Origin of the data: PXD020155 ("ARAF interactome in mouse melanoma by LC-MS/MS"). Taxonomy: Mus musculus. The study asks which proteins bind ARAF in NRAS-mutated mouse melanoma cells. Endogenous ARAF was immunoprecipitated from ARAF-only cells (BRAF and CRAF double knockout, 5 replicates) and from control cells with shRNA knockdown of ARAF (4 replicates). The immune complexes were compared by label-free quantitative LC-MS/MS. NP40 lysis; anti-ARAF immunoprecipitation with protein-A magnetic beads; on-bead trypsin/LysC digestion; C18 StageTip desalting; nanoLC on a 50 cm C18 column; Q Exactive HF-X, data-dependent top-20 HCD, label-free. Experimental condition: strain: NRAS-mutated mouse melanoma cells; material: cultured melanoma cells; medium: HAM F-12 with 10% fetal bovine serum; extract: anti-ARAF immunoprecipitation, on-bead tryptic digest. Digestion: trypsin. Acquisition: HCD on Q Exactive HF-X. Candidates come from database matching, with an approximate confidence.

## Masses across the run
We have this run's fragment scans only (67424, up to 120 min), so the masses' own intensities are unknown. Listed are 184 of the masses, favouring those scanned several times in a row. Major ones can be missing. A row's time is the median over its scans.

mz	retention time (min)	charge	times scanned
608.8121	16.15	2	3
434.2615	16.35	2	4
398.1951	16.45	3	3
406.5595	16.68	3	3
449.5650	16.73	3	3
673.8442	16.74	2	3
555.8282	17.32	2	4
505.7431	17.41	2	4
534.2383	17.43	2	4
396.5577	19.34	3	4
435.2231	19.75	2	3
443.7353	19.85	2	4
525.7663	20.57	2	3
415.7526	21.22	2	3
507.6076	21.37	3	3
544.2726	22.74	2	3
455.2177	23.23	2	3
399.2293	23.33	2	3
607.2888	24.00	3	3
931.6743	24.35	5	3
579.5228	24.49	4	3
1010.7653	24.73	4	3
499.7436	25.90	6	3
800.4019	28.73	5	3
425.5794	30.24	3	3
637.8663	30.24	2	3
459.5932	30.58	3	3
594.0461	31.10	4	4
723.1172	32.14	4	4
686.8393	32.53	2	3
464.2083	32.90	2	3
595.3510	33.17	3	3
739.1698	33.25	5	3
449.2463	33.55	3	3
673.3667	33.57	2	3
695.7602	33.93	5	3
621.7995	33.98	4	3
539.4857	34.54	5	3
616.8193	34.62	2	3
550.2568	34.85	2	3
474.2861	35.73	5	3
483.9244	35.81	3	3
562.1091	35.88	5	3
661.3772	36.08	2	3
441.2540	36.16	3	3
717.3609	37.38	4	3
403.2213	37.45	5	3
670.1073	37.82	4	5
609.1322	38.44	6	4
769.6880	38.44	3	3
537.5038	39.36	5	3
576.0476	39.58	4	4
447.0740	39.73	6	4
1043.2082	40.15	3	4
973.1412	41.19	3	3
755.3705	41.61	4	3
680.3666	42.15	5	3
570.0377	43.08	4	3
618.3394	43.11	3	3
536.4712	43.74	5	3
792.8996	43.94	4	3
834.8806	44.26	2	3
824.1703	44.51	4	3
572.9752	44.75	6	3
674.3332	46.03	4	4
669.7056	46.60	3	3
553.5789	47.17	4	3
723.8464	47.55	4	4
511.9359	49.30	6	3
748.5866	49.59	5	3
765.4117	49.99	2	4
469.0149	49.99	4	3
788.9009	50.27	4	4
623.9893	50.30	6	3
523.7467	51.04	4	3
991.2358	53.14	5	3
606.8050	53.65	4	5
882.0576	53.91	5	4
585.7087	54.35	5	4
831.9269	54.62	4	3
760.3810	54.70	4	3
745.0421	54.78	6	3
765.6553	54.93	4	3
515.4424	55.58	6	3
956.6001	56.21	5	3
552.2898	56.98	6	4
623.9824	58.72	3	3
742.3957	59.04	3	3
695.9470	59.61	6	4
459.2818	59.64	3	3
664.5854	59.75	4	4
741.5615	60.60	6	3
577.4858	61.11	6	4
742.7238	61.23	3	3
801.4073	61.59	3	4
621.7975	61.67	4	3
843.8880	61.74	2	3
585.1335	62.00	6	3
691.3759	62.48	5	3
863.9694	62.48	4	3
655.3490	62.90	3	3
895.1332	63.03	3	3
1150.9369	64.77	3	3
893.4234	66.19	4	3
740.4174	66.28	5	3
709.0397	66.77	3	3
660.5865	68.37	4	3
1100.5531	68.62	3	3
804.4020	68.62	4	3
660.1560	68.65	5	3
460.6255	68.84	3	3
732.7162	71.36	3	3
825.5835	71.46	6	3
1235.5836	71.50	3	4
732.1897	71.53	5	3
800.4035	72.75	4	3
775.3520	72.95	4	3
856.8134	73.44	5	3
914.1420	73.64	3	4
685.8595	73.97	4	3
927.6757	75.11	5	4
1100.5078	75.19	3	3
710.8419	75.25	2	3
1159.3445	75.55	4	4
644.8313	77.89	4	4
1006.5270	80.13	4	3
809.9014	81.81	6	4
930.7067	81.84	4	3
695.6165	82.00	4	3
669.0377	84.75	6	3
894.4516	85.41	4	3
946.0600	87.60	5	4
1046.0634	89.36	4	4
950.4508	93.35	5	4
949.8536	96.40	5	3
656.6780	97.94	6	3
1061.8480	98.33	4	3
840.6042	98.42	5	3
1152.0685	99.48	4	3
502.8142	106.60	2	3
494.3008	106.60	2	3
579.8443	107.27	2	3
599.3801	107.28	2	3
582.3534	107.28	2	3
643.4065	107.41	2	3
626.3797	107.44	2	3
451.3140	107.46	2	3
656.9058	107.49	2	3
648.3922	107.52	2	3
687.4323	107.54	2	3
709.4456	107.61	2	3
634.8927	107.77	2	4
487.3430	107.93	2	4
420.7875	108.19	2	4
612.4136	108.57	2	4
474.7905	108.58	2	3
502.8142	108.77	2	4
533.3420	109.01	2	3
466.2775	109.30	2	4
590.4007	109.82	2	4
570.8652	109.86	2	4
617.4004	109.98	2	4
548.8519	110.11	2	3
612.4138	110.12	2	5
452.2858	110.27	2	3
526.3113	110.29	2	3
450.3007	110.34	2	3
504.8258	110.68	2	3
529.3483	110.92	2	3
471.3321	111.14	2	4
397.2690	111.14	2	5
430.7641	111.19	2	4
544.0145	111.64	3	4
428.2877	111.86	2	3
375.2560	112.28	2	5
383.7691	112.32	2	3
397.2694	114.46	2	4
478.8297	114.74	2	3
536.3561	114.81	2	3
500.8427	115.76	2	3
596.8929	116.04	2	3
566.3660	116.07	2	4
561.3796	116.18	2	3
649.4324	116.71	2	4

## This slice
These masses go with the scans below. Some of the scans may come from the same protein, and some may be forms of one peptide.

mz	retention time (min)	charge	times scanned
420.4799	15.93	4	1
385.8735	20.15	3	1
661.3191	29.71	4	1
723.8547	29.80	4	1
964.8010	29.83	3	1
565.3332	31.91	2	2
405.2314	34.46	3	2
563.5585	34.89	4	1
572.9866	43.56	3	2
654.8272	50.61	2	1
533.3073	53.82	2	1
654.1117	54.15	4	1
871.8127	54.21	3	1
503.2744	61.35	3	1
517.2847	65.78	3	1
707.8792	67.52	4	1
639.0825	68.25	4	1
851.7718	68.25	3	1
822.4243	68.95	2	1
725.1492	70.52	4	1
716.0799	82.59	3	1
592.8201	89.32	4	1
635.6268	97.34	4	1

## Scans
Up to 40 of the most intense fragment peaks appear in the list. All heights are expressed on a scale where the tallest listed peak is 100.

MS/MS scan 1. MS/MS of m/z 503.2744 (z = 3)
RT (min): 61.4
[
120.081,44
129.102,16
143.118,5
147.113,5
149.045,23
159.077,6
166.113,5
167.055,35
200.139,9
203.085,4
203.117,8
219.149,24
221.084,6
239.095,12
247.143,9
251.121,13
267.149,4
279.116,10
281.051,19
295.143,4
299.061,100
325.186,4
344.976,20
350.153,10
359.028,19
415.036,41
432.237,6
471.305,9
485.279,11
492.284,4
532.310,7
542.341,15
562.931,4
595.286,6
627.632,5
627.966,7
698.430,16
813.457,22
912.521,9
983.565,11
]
Candidate peptides:
#1 VFFMAVDGVAPRAK, secure, 99%
Source protein: 5'-3' exoribonuclease 1 (Xrn1, P97789)
Fragment assignments:
120.081  Imm-F
129.102  y1-H2O
147.113  y1
200.139  y2-H2O
219.149  a2
247.143  b2
325.186  internal GVAP
350.153  internal FMA
471.305  y4
492.284  y10 2+
542.341  y5
698.430  y7
813.457  y8
912.521  y9
983.565  y10

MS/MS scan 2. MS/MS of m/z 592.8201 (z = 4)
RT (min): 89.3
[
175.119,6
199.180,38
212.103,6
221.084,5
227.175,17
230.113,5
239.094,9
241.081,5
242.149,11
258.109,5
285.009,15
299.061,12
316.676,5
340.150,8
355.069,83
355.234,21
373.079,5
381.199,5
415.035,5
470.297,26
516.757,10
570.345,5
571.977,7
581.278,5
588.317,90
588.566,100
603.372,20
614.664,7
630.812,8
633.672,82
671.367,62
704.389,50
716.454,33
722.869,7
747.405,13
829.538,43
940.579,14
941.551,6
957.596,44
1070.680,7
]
Candidate peptides:
#1 QEVLGQLRALVEAAEEATRER, secure, 99%
Source protein: E3 ubiquitin-protein ligase TRIM56 (Trim56, Q80VI1)
Fragment assignments:
175.119  y1
230.113  a2
241.081  b2-NH3
242.149  internal QL
258.109  b2
316.676  y5 2+
340.150  b3-NH3
381.199  y6 2+
516.757  y9 2+
571.977  y15 3+
581.278  y10 2+
588.317  precursor-H2O 4+
588.566  precursor-NH3 4+
614.664  y16 3+
630.812  y11 2+
633.672  y17 3+
671.367  y18 3+
722.869  y13 2+
747.405  y20 3+
Apparently also in the isolation window: ILQIITELIK [z=2] - b2 227.175, b3 355.234, y5 603.372, y6 716.454, y7 829.538, y8 957.596, y9 1070.680

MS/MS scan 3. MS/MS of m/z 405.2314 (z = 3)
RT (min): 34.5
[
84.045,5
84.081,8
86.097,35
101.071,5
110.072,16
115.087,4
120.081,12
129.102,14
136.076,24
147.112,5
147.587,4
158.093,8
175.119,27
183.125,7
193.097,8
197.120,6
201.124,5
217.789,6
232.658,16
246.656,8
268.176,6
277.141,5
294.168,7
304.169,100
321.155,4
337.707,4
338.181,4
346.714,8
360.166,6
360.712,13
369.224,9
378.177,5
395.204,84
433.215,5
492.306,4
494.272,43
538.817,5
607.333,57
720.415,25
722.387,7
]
Candidate peptides:
#1 HRVVDLVGYR, secure, 99%
Source protein: E3 ubiquitin-protein ligase TRIM56 (Trim56, Q80VI1)
Fragment assignments:
86.097  Imm-L/I
110.072  Imm-H
136.076  Imm-Y
147.587  b2 2+
158.093  y1-NH3
175.119  y1
197.120  b3 2+
246.656  b4 2+
277.141  b2-NH3
294.168  b2
304.169  b5 2+
321.155  y2-NH3
338.181  y2
360.712  b6 2+
378.177  y3-NH3
395.204  y3
492.306  b4
494.272  y4
538.817  y9 2+
607.333  b5
720.415  b6
722.387  y6

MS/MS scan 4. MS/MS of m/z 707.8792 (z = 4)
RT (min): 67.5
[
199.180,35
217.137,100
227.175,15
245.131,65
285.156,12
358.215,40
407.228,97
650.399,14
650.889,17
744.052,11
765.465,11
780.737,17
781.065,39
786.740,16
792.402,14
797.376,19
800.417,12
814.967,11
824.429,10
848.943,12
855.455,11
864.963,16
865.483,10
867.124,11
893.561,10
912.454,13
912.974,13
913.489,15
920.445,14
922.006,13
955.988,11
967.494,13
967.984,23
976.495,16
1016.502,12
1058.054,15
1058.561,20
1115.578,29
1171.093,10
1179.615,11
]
Candidate peptides:
#1 MILIQDGSQNTNVDKPLRIIGDPYK, probable, 90%
Source protein: Far upstream element-binding protein 2 (Khsrp, Q3U0V1)
Fragment assignments:
199.180  internal IL-CO
217.137  a2
227.175  internal IL
245.131  b2
358.215  b3
407.228  y3
650.399  y11 2+
744.052  y20 3+
786.740  y21 3+
824.429  y22 3+
913.489  y16-NH3 2+
922.006  y16 2+
1058.054  y19 2+
1058.561  y19 2+ 13C
1115.578  y20 2+
1171.093  y21-NH3 2+
1179.615  y21 2+

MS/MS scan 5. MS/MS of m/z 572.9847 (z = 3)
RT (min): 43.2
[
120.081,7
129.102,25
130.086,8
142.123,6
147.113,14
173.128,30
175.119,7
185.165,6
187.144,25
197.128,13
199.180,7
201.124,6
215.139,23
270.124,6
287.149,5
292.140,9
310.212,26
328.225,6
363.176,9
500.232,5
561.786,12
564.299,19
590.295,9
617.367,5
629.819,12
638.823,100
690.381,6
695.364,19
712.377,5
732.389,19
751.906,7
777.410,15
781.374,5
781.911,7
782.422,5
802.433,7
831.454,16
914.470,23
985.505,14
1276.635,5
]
Candidate peptides:
#1 LTLLPGHAHSSVLSER, secure, 99%
Source protein: Uracil phosphoribosyltransferase homolog (Uprt, B1AVZ0)
Fragment assignments:
173.128  internal LS-CO
175.119  y1
187.144  a2
197.128  b2-H2O
201.124  internal LS
215.139  b2
292.140  internal PGH
310.212  b3-H2O
328.225  b3
363.176  internal PGHA
561.786  y10 2+
590.295  y11 2+
629.819  y12-H2O 2+
638.823  y12 2+
690.381  y6
695.364  y13 2+
751.906  y14 2+
777.410  y7
802.433  y15 2+
914.470  y8
985.505  y9
1276.635  y12

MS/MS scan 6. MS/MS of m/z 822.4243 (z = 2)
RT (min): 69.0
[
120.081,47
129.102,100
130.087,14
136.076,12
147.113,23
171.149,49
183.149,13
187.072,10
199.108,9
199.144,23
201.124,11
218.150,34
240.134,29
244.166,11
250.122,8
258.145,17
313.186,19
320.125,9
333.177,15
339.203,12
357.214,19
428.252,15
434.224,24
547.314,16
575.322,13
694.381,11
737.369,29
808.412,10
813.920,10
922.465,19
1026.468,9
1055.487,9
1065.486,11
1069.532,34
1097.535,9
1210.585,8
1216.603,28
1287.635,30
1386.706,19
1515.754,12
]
Candidate peptides:
#1 KEVAFFNNFLTDAK, secure, 99%
Source protein: Serrate RNA effector molecule homolog (Srrt, Q99MR6)
Fragment assignments:
120.081  Imm-F
129.102  y1-H2O
130.087  y1-NH3
147.113  y1
187.072  internal DA
201.124  y2-NH3
218.150  y2
240.134  b2-H2O
258.145  b2
333.177  y3
339.203  b3-H2O
357.214  b3
428.252  b4
434.224  y4
547.314  y5
575.322  b5
694.381  y6
808.412  y7
813.920  precursor-NH3 2+
922.465  y8
1069.532  y9
1097.535  b9
1216.603  y10
1287.635  y11
1386.706  y12
1515.754  y13

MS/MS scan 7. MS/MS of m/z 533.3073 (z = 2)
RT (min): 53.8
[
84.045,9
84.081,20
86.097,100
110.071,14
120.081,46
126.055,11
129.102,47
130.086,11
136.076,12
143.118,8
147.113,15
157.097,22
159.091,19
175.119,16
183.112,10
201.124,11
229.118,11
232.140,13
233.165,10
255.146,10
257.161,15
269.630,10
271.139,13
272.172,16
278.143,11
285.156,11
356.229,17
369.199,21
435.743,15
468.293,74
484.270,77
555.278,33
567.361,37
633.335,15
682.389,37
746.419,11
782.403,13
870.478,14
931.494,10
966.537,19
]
Candidate peptides:
#1 VGGGIDVPVPR, secure, 99%
Source protein: Far upstream element-binding protein 2 (Khsrp, Q3U0V1)
Fragment assignments:
86.097  Imm-L/I
129.102  a2
157.097  b2
175.119  y1
201.124  internal ID-CO
229.118  internal ID
255.146  y2-NH3
271.139  b4
272.172  y2
285.156  internal GGGI
468.293  y4
567.361  y5
682.389  y6
966.537  y10

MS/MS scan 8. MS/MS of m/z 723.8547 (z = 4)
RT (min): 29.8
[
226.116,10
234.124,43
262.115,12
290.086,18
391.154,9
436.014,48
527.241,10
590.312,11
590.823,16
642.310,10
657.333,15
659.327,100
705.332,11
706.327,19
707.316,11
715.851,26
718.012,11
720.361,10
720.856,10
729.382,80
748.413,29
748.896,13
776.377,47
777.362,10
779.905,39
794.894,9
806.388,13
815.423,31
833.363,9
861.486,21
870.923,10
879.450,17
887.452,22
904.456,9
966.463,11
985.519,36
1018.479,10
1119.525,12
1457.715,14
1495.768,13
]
Candidate peptides:
#1 NFENKEAQSSQATPLQTNKPGSSEATK, probable, 90%
Source protein: 5'-3' exoribonuclease 1 (Xrn1, P97789)
Fragment assignments:
234.124  a2
262.115  b2
391.154  b3
720.361  y14-H2O 2+
720.856  y14-NH3 2+
729.382  y14 2+
776.377  y8
779.905  y15 2+
815.423  y16 2+
833.363  b7
870.923  y17-NH3 2+
879.450  y17 2+
887.452  y9-NH3
904.456  y9
966.463  y19 2+

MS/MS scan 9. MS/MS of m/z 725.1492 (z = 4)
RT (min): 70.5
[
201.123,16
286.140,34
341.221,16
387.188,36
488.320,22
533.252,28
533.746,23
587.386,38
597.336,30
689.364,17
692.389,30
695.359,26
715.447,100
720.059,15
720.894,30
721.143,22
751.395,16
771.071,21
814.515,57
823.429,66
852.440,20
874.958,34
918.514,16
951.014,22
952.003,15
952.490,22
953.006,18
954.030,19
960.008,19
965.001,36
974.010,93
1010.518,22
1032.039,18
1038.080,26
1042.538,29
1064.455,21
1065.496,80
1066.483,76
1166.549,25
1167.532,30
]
Candidate peptides:
#1 [Acetyl]-ALVRDPEPAAGSSRWLPTHVQVTVLR, probable, 90%
Source protein: Rab11 family-interacting protein 5 (Rab11fip5, Q8R361)
Fragment assignments:
201.123  internal VT
488.320  y4
587.386  y5
597.336  b5
692.389  y19 3+
695.359  b19 3+
715.447  y6
720.894  precursor-NH3 4+
721.143  precursor-NH3 4+ 13C
771.071  b21 3+
814.515  y7
823.429  b7
874.958  b16 2+
918.514  y16 2+
954.030  y17 2+
965.001  b18-H2O 2+
974.010  b18 2+
1038.080  y19 2+
1042.538  b19 2+

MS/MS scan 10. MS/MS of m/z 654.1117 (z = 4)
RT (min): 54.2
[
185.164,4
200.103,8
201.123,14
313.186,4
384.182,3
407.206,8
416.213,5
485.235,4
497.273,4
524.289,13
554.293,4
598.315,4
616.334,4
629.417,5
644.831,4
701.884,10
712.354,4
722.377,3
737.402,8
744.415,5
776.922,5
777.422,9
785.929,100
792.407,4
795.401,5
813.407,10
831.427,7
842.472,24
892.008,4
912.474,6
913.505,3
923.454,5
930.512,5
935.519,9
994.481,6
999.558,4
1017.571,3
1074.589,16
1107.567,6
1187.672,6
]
Candidate peptides:
#1 TVTSGGIQSVLPASQLGSSVDTKRPK, secure, 99%
Source protein: Rab11 family-interacting protein 5 (Rab11fip5, Q8R361)
Fragment assignments:
201.123  b2
485.235  b6-H2O
497.273  internal PASQL
524.289  y15 3+
554.293  internal PASQLG
598.315  b7-H2O
616.334  b7
629.417  y5
701.884  y13 2+
737.402  y14 2+
776.922  y15-H2O 2+
777.422  y15-NH3 2+
785.929  y15 2+
813.407  b9-H2O
831.427  b9
842.472  y16 2+
892.008  y17 2+
912.474  b10-H2O
913.505  y8-NH3
935.519  y18 2+
999.558  y19 2+
1017.571  y9
1074.589  y10
1107.567  b23 2+
1187.672  y11

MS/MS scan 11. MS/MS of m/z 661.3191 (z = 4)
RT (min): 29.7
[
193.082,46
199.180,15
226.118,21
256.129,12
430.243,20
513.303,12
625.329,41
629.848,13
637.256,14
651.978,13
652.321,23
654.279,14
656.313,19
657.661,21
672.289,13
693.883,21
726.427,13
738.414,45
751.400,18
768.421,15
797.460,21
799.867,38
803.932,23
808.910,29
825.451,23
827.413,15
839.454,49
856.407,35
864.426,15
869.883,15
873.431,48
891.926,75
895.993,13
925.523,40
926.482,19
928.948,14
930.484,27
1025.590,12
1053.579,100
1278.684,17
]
Candidate peptides:
#1 EGKDQNPQEDDGVFIERGNRPNK, uncertain, 60%
#2 anything else, uncertain, 40%
Source protein: E3 ubiquitin-protein ligase TRIM56 (Trim56, Q80VI1), if the peptide is right
Fragment assignments:
654.279  b6-H2O
657.661  y17 3+
672.289  b6
693.883  y12 2+
751.400  y13 2+
808.910  y14 2+
864.426  y15-H2O 2+
873.431  y15 2+
928.948  y16-NH3 2+
Apparently also in the isolation window: ILQRSQAQQPQKEAALSS [z=3] - y2 193.082, b6 726.427, b7 797.460, b8 925.523, y9 930.484, b9 1053.579, b11 1278.684

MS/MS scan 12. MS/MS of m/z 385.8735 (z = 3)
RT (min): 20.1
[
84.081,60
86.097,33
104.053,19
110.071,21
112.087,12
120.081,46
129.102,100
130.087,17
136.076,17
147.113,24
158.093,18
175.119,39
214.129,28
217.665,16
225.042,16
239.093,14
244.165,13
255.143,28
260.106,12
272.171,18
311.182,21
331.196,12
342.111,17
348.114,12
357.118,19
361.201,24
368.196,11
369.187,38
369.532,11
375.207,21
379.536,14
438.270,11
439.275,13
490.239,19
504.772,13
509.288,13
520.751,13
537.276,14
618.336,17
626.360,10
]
Candidate peptides:
#1 FKEEYKSPK, probable, 85%
#2 anything else, outside chance, 15%
Source protein: 5'-3' exoribonuclease 1 (Xrn1, P97789)
Fragment assignments:
84.081  Imm-K-NH3
120.081  Imm-F
129.102  y1-H2O
130.087  y1-NH3
136.076  Imm-Y
147.113  y1
244.165  y2
331.196  y3
504.772  y8 2+
Apparently also in the isolation window: RGPPEKEWR [z=3] - y1 175.119, b2 214.129, b3 311.182, y2 361.201, y3 490.239, b5 537.276, y4 618.336

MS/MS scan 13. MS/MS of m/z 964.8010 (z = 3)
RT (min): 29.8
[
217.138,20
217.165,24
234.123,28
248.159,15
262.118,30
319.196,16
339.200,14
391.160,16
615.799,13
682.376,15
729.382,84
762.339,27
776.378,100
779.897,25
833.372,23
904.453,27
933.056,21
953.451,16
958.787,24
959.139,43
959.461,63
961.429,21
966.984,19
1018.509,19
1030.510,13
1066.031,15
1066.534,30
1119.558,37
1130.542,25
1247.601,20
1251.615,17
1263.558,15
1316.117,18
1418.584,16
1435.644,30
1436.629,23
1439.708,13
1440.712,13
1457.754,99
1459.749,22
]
Same neutral mass as scan 8, in a different charge state and at about the same time. Recurring here: that scan's b2, b3, b7, y8, y14 2+ and y15 2+.
Candidate peptides:
#1 NFENKEAQSSQATPLQTNKPGSSEATK, secure, 99%
Source protein: 5'-3' exoribonuclease 1 (Xrn1, P97789)
Fragment assignments:
234.123  a2
248.159  y2
262.118  b2
319.196  y3
339.200  internal PLQ
391.160  b3
615.799  y12-NH3 2+
729.382  y14 2+
762.339  b6
776.378  y8
779.897  y15 2+
833.372  b7
958.787  precursor-H2O 3+
959.139  precursor-NH3 3+
961.429  b8
1018.509  y10
1030.510  y20 2+
1066.031  y21 2+
1066.534  y21 2+ 13C
1119.558  y11
1130.542  y22 2+
1247.601  y12
1251.615  y24 2+
1263.558  b11
1435.644  b13
1440.712  y14-NH3
1457.754  y14

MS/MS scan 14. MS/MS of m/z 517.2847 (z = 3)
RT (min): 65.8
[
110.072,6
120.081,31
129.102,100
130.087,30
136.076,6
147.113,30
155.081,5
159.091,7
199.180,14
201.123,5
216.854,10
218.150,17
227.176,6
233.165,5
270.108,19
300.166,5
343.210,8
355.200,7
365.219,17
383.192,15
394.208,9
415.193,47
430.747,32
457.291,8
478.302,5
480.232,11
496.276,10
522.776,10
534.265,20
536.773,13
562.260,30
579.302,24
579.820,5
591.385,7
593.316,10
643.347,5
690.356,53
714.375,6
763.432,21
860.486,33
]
Candidate peptides:
#1 [Acetyl]-TRDFKPGDLIFAK, secure, 99%
Source protein: PC4 and SFRS1-interacting protein (Psip1, Q99JF8)
Fragment assignments:
120.081  Imm-F
129.102  y1-H2O
130.087  y1-NH3
147.113  y1
155.081  internal PG
199.180  internal LI-CO
201.123  y2-NH3
218.150  y2
227.176  internal LI
270.108  internal PGD
300.166  b2
365.219  y3
383.192  internal PGDL
394.208  b6 2+
415.193  b3
430.747  y8 2+
478.302  y4
480.232  b8 2+
496.276  internal PGDLI
534.265  a4
536.773  b9 2+
562.260  b4
591.385  y5
593.316  b10 2+
643.347  internal PGDLIF
690.356  b5
763.432  y7
860.486  y8

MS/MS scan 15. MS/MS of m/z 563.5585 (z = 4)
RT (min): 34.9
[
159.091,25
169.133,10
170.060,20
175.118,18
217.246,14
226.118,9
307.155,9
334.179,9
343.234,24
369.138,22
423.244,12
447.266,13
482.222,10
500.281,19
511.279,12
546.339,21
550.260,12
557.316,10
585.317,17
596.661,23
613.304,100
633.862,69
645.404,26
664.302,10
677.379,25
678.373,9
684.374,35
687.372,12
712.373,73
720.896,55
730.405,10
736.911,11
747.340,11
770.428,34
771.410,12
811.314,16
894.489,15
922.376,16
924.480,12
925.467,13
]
Candidate peptides:
#1 RPTSNGVVSSPNSTSRPALPVK, probable, 90%
Source protein: SUZ RNA-binding domain-containing (Szrd1, Q6NXN1)
Fragment assignments:
307.155  b6 2+
343.234  y3
613.304  b6
633.862  y12 2+
677.379  y13 2+
684.374  a7
712.373  b7
720.896  y14 2+
770.428  y15 2+

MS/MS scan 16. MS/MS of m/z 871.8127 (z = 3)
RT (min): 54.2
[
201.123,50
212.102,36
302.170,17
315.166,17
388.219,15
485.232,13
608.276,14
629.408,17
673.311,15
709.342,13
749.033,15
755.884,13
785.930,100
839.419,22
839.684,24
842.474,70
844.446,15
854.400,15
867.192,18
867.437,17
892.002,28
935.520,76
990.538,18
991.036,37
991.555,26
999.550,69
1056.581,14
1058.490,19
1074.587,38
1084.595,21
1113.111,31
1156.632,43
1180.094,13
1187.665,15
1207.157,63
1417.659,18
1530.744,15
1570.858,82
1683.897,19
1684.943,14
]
The same neutral mass as scan 10, in a different charge state and at about the same time. The peaks in common include scan 10's y5, y10, y11, y15 2+, y16 2+, y17 2+, y18 2+ and y19 2+.
Candidate peptides:
#1 TVTSGGIQSVLPASQLGSSVDTKRPK, secure, 99%
Source protein: Rab11 family-interacting protein 5 (Rab11fip5, Q8R361)
Fragment assignments:
201.123  b2
302.170  b3
315.166  internal QSV
485.232  b6-H2O
629.408  y5
785.930  y15 2+
842.474  y16 2+
892.002  y17 2+
935.520  y18 2+
990.538  y19-H2O 2+
991.036  y19-NH3 2+
999.550  y19 2+
1056.581  y10-H2O
1074.587  y10
1084.595  y21 2+
1113.111  y22 2+
1156.632  y23 2+
1187.665  y11
1207.157  y24 2+
1570.858  y15
1683.897  b18

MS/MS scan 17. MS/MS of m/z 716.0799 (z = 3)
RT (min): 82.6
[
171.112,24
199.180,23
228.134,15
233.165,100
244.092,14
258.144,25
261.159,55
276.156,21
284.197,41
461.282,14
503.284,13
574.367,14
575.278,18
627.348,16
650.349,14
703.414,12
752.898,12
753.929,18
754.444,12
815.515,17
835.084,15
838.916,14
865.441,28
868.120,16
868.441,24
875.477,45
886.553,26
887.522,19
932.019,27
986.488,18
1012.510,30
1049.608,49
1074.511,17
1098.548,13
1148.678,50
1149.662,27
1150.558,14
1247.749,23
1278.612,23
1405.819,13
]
Candidate peptides:
#1 GIIINETSAVVYAQLLTGRK, secure, 99%
Source protein: 5'-3' exoribonuclease 1 (Xrn1, P97789)
Fragment assignments:
171.112  b2
258.144  internal SAV
284.197  b3
461.282  y4
574.367  y5
703.414  y13 2+
753.929  y14 2+
815.515  y7
875.477  y16 2+
886.553  y8
932.019  y17 2+
1049.608  y9
1148.678  y10
1247.749  y11
1405.819  y13

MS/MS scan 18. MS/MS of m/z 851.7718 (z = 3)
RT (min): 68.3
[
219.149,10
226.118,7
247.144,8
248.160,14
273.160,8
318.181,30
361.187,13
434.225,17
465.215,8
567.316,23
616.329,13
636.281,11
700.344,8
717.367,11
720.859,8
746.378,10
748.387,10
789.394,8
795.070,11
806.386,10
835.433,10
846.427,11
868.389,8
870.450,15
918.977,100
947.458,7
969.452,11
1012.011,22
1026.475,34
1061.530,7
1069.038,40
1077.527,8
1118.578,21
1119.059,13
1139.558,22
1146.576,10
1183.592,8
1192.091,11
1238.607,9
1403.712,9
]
Candidate peptides:
#1 AVFVNWPHLEEARVVAVSDGETK, secure, 99%
Source protein: 5'-3' exoribonuclease 1 (Xrn1, P97789)
Fragment assignments:
219.149  internal VF-CO
247.144  internal VF
248.160  y2
318.181  b3
361.187  internal FVN
434.225  y4
616.329  y12 2+
636.281  y6
700.344  b6-NH3
717.367  b6
795.070  y21 3+
806.386  y8
870.450  y16 2+
918.977  y17 2+
1012.011  y18 2+
1069.038  y19 2+
1118.578  y20 2+
1183.592  y21-NH3 2+
1192.091  y21 2+

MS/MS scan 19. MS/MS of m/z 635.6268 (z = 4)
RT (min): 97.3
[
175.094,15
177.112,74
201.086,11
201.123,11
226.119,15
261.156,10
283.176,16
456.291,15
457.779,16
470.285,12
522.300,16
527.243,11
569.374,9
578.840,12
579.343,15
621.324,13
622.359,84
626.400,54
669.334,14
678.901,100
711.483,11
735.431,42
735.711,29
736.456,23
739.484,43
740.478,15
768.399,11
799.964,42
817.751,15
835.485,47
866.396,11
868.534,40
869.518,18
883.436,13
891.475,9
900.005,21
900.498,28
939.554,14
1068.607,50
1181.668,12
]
Candidate peptides:
#1 RVLSLGLEAEILSLEGAITQRLR via the M+2 peak, secure, 99%
Source protein: E3 ubiquitin-protein ligase TRIM56 (Trim56, Q80VI1)
Fragment assignments:
201.086  internal EA
201.123  internal LS
456.291  b4
457.779  y8 2+
470.285  b9 2+
522.300  y9 2+
569.374  b5
578.840  y10 2+
579.343  y10 2+ 13C
622.359  y11 2+
626.400  b6
678.901  y12 2+
711.483  a7
735.431  y13 2+
739.484  b7
799.964  y14 2+
835.485  y15 2+
868.534  b8
891.475  y16-NH3 2+
900.005  y16 2+
939.554  b9
1068.607  b10
1181.668  b11

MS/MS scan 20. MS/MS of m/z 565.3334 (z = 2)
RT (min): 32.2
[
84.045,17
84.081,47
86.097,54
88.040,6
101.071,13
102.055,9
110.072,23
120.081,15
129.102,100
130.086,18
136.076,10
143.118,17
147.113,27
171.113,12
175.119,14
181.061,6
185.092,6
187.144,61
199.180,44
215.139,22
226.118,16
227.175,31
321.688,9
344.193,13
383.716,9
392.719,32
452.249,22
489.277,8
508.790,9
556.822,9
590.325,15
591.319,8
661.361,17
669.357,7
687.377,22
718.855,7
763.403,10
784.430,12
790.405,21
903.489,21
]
Candidate peptides:
#1 LLLEATRGEK, secure, 99%
Source protein: RNA binding motif protein 28 (Rbm28, Q8R2W6)
Fragment assignments:
84.045  Imm-E-H2O
84.081  Imm-K-NH3
86.097  Imm-L/I
102.055  Imm-E
129.102  y1-H2O
130.086  y1-NH3
147.113  y1
199.180  a2
227.175  b2
452.249  y8 2+
489.277  y4
508.790  y9 2+
556.822  precursor-NH3 2+
590.325  y5
661.361  y6
790.405  y7
903.489  y8

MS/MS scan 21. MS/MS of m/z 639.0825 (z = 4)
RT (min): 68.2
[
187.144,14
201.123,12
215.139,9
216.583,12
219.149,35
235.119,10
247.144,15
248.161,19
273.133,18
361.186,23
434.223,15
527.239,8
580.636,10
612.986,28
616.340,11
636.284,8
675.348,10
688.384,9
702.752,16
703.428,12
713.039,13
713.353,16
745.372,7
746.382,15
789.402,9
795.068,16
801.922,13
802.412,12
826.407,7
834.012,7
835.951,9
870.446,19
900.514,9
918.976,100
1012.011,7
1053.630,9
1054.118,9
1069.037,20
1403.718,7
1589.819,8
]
Same neutral mass as scan 18, at another charge and at about the same time. Recurring here: scan 18's y4, y6, y12 2+, y16 2+, y17 2+, y18 2+, y19 2+ and y21 3+.
Candidate peptides:
#1 AVFVNWPHLEEARVVAVSDGETK, secure, 99%
Source protein: 5'-3' exoribonuclease 1 (Xrn1, P97789)
Fragment assignments:
219.149  internal VF-CO
235.119  internal PH
247.144  internal VF
248.161  y2
361.186  internal FVN
434.223  y4
580.636  y16 3+
612.986  y17 3+
616.340  y12 2+
636.284  y6
713.039  y19 3+
745.372  y14 2+
795.068  y21 3+
801.922  y15 2+
870.446  y16 2+
918.976  y17 2+
1012.011  y18 2+
1069.037  y19 2+

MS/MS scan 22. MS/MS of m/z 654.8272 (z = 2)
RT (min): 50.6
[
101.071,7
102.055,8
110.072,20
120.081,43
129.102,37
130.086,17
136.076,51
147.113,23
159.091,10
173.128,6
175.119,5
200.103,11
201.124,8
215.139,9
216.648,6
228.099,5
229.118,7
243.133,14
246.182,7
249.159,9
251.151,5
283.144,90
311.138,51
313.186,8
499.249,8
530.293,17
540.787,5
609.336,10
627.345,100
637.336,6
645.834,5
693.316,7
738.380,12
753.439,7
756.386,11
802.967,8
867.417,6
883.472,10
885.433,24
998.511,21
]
Candidate peptides:
#1 FYIEEPPGTQK, secure, 99%
Source protein: 5'-3' exoribonuclease 1 (Xrn1, P97789)
Fragment assignments:
101.071  Imm-Q
102.055  Imm-E
120.081  Imm-F
129.102  y1-H2O
130.086  y1-NH3
136.076  Imm-Y
147.113  y1
215.139  internal IE-CO
243.133  internal IE
283.144  a2
311.138  b2
530.293  y5
609.336  y6-H2O
627.345  y6
738.380  y7-H2O
756.386  y7
867.417  y8-H2O
885.433  y8
998.511  y9

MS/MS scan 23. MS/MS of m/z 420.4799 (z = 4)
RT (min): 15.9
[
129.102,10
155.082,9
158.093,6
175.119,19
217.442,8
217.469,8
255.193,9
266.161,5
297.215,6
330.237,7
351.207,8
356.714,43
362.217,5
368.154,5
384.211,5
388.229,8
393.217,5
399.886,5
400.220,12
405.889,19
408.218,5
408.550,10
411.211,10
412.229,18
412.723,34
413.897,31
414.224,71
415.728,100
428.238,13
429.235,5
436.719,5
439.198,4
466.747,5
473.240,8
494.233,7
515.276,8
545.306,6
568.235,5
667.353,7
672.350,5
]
Candidate peptides: unknown

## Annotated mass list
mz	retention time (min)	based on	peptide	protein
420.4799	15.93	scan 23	no label	-
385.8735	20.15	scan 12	FKEEYKSPK	Xrn1
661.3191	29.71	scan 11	EGKDQNPQEDDGVFIERGNRPNK (uncertain)	Trim56, if the peptide is right
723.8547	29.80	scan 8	NFENKEAQSSQATPLQTNKPGSSEATK	Xrn1
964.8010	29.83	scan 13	NFENKEAQSSQATPLQTNKPGSSEATK	Xrn1
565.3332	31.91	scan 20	LLLEATRGEK	Rbm28
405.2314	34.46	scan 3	HRVVDLVGYR	Trim56
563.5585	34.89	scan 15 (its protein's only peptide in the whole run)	RPTSNGVVSSPNSTSRPALPVK	Szrd1 (rests on one peptide)
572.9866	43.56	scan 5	LTLLPGHAHSSVLSER	Uprt
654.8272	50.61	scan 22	FYIEEPPGTQK	Xrn1
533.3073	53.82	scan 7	VGGGIDVPVPR	Khsrp
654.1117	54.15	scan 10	TVTSGGIQSVLPASQLGSSVDTKRPK	Rab11fip5
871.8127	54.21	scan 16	TVTSGGIQSVLPASQLGSSVDTKRPK	Rab11fip5
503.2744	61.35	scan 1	VFFMAVDGVAPRAK	Xrn1
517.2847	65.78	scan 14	[Acetyl]-TRDFKPGDLIFAK	Psip1
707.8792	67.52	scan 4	MILIQDGSQNTNVDKPLRIIGDPYK	Khsrp
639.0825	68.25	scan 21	AVFVNWPHLEEARVVAVSDGETK	Xrn1
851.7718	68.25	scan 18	AVFVNWPHLEEARVVAVSDGETK	Xrn1
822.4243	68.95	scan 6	KEVAFFNNFLTDAK	Srrt
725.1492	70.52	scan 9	[Acetyl]-ALVRDPEPAAGSSRWLPTHVQVTVLR	Rab11fip5
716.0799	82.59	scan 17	GIIINETSAVVYAQLLTGRK	Xrn1
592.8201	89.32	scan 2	QEVLGQLRALVEAAEEATRER	Trim56
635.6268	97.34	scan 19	RVLSLGLEAEILSLEGAITQRLR via the M+2 peak	Trim56

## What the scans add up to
- Scans 1, 8, 12, 13, 17, 18, 21 and 22: 6 peptides of 5'-3' exoribonuclease 1 (Xrn1, P97789). These scans cover residues 80-93, 714-747, 786-805, 1290-1298 and 1632-1658 of its 1719 residues.
- Scans 2, 3 and 19: 3 peptides of E3 ubiquitin-protein ligase TRIM56 (Trim56, Q80VI1). These scans cover residues 144-153, 271-291 and 311-333 of its 734 residues. Scan 11 may belong here too.
- Scans 4 and 7: 2 peptides of Far upstream element-binding protein 2 (Khsrp, Q3U0V1). These scans cover residues 268-292 and 322-332 of its 748 residues.
- Scans 9, 10 and 16: 2 peptides of Rab11 family-interacting protein 5 (Rab11fip5, Q8R361). These scans cover residues 2-27 and 553-578 of its 645 residues.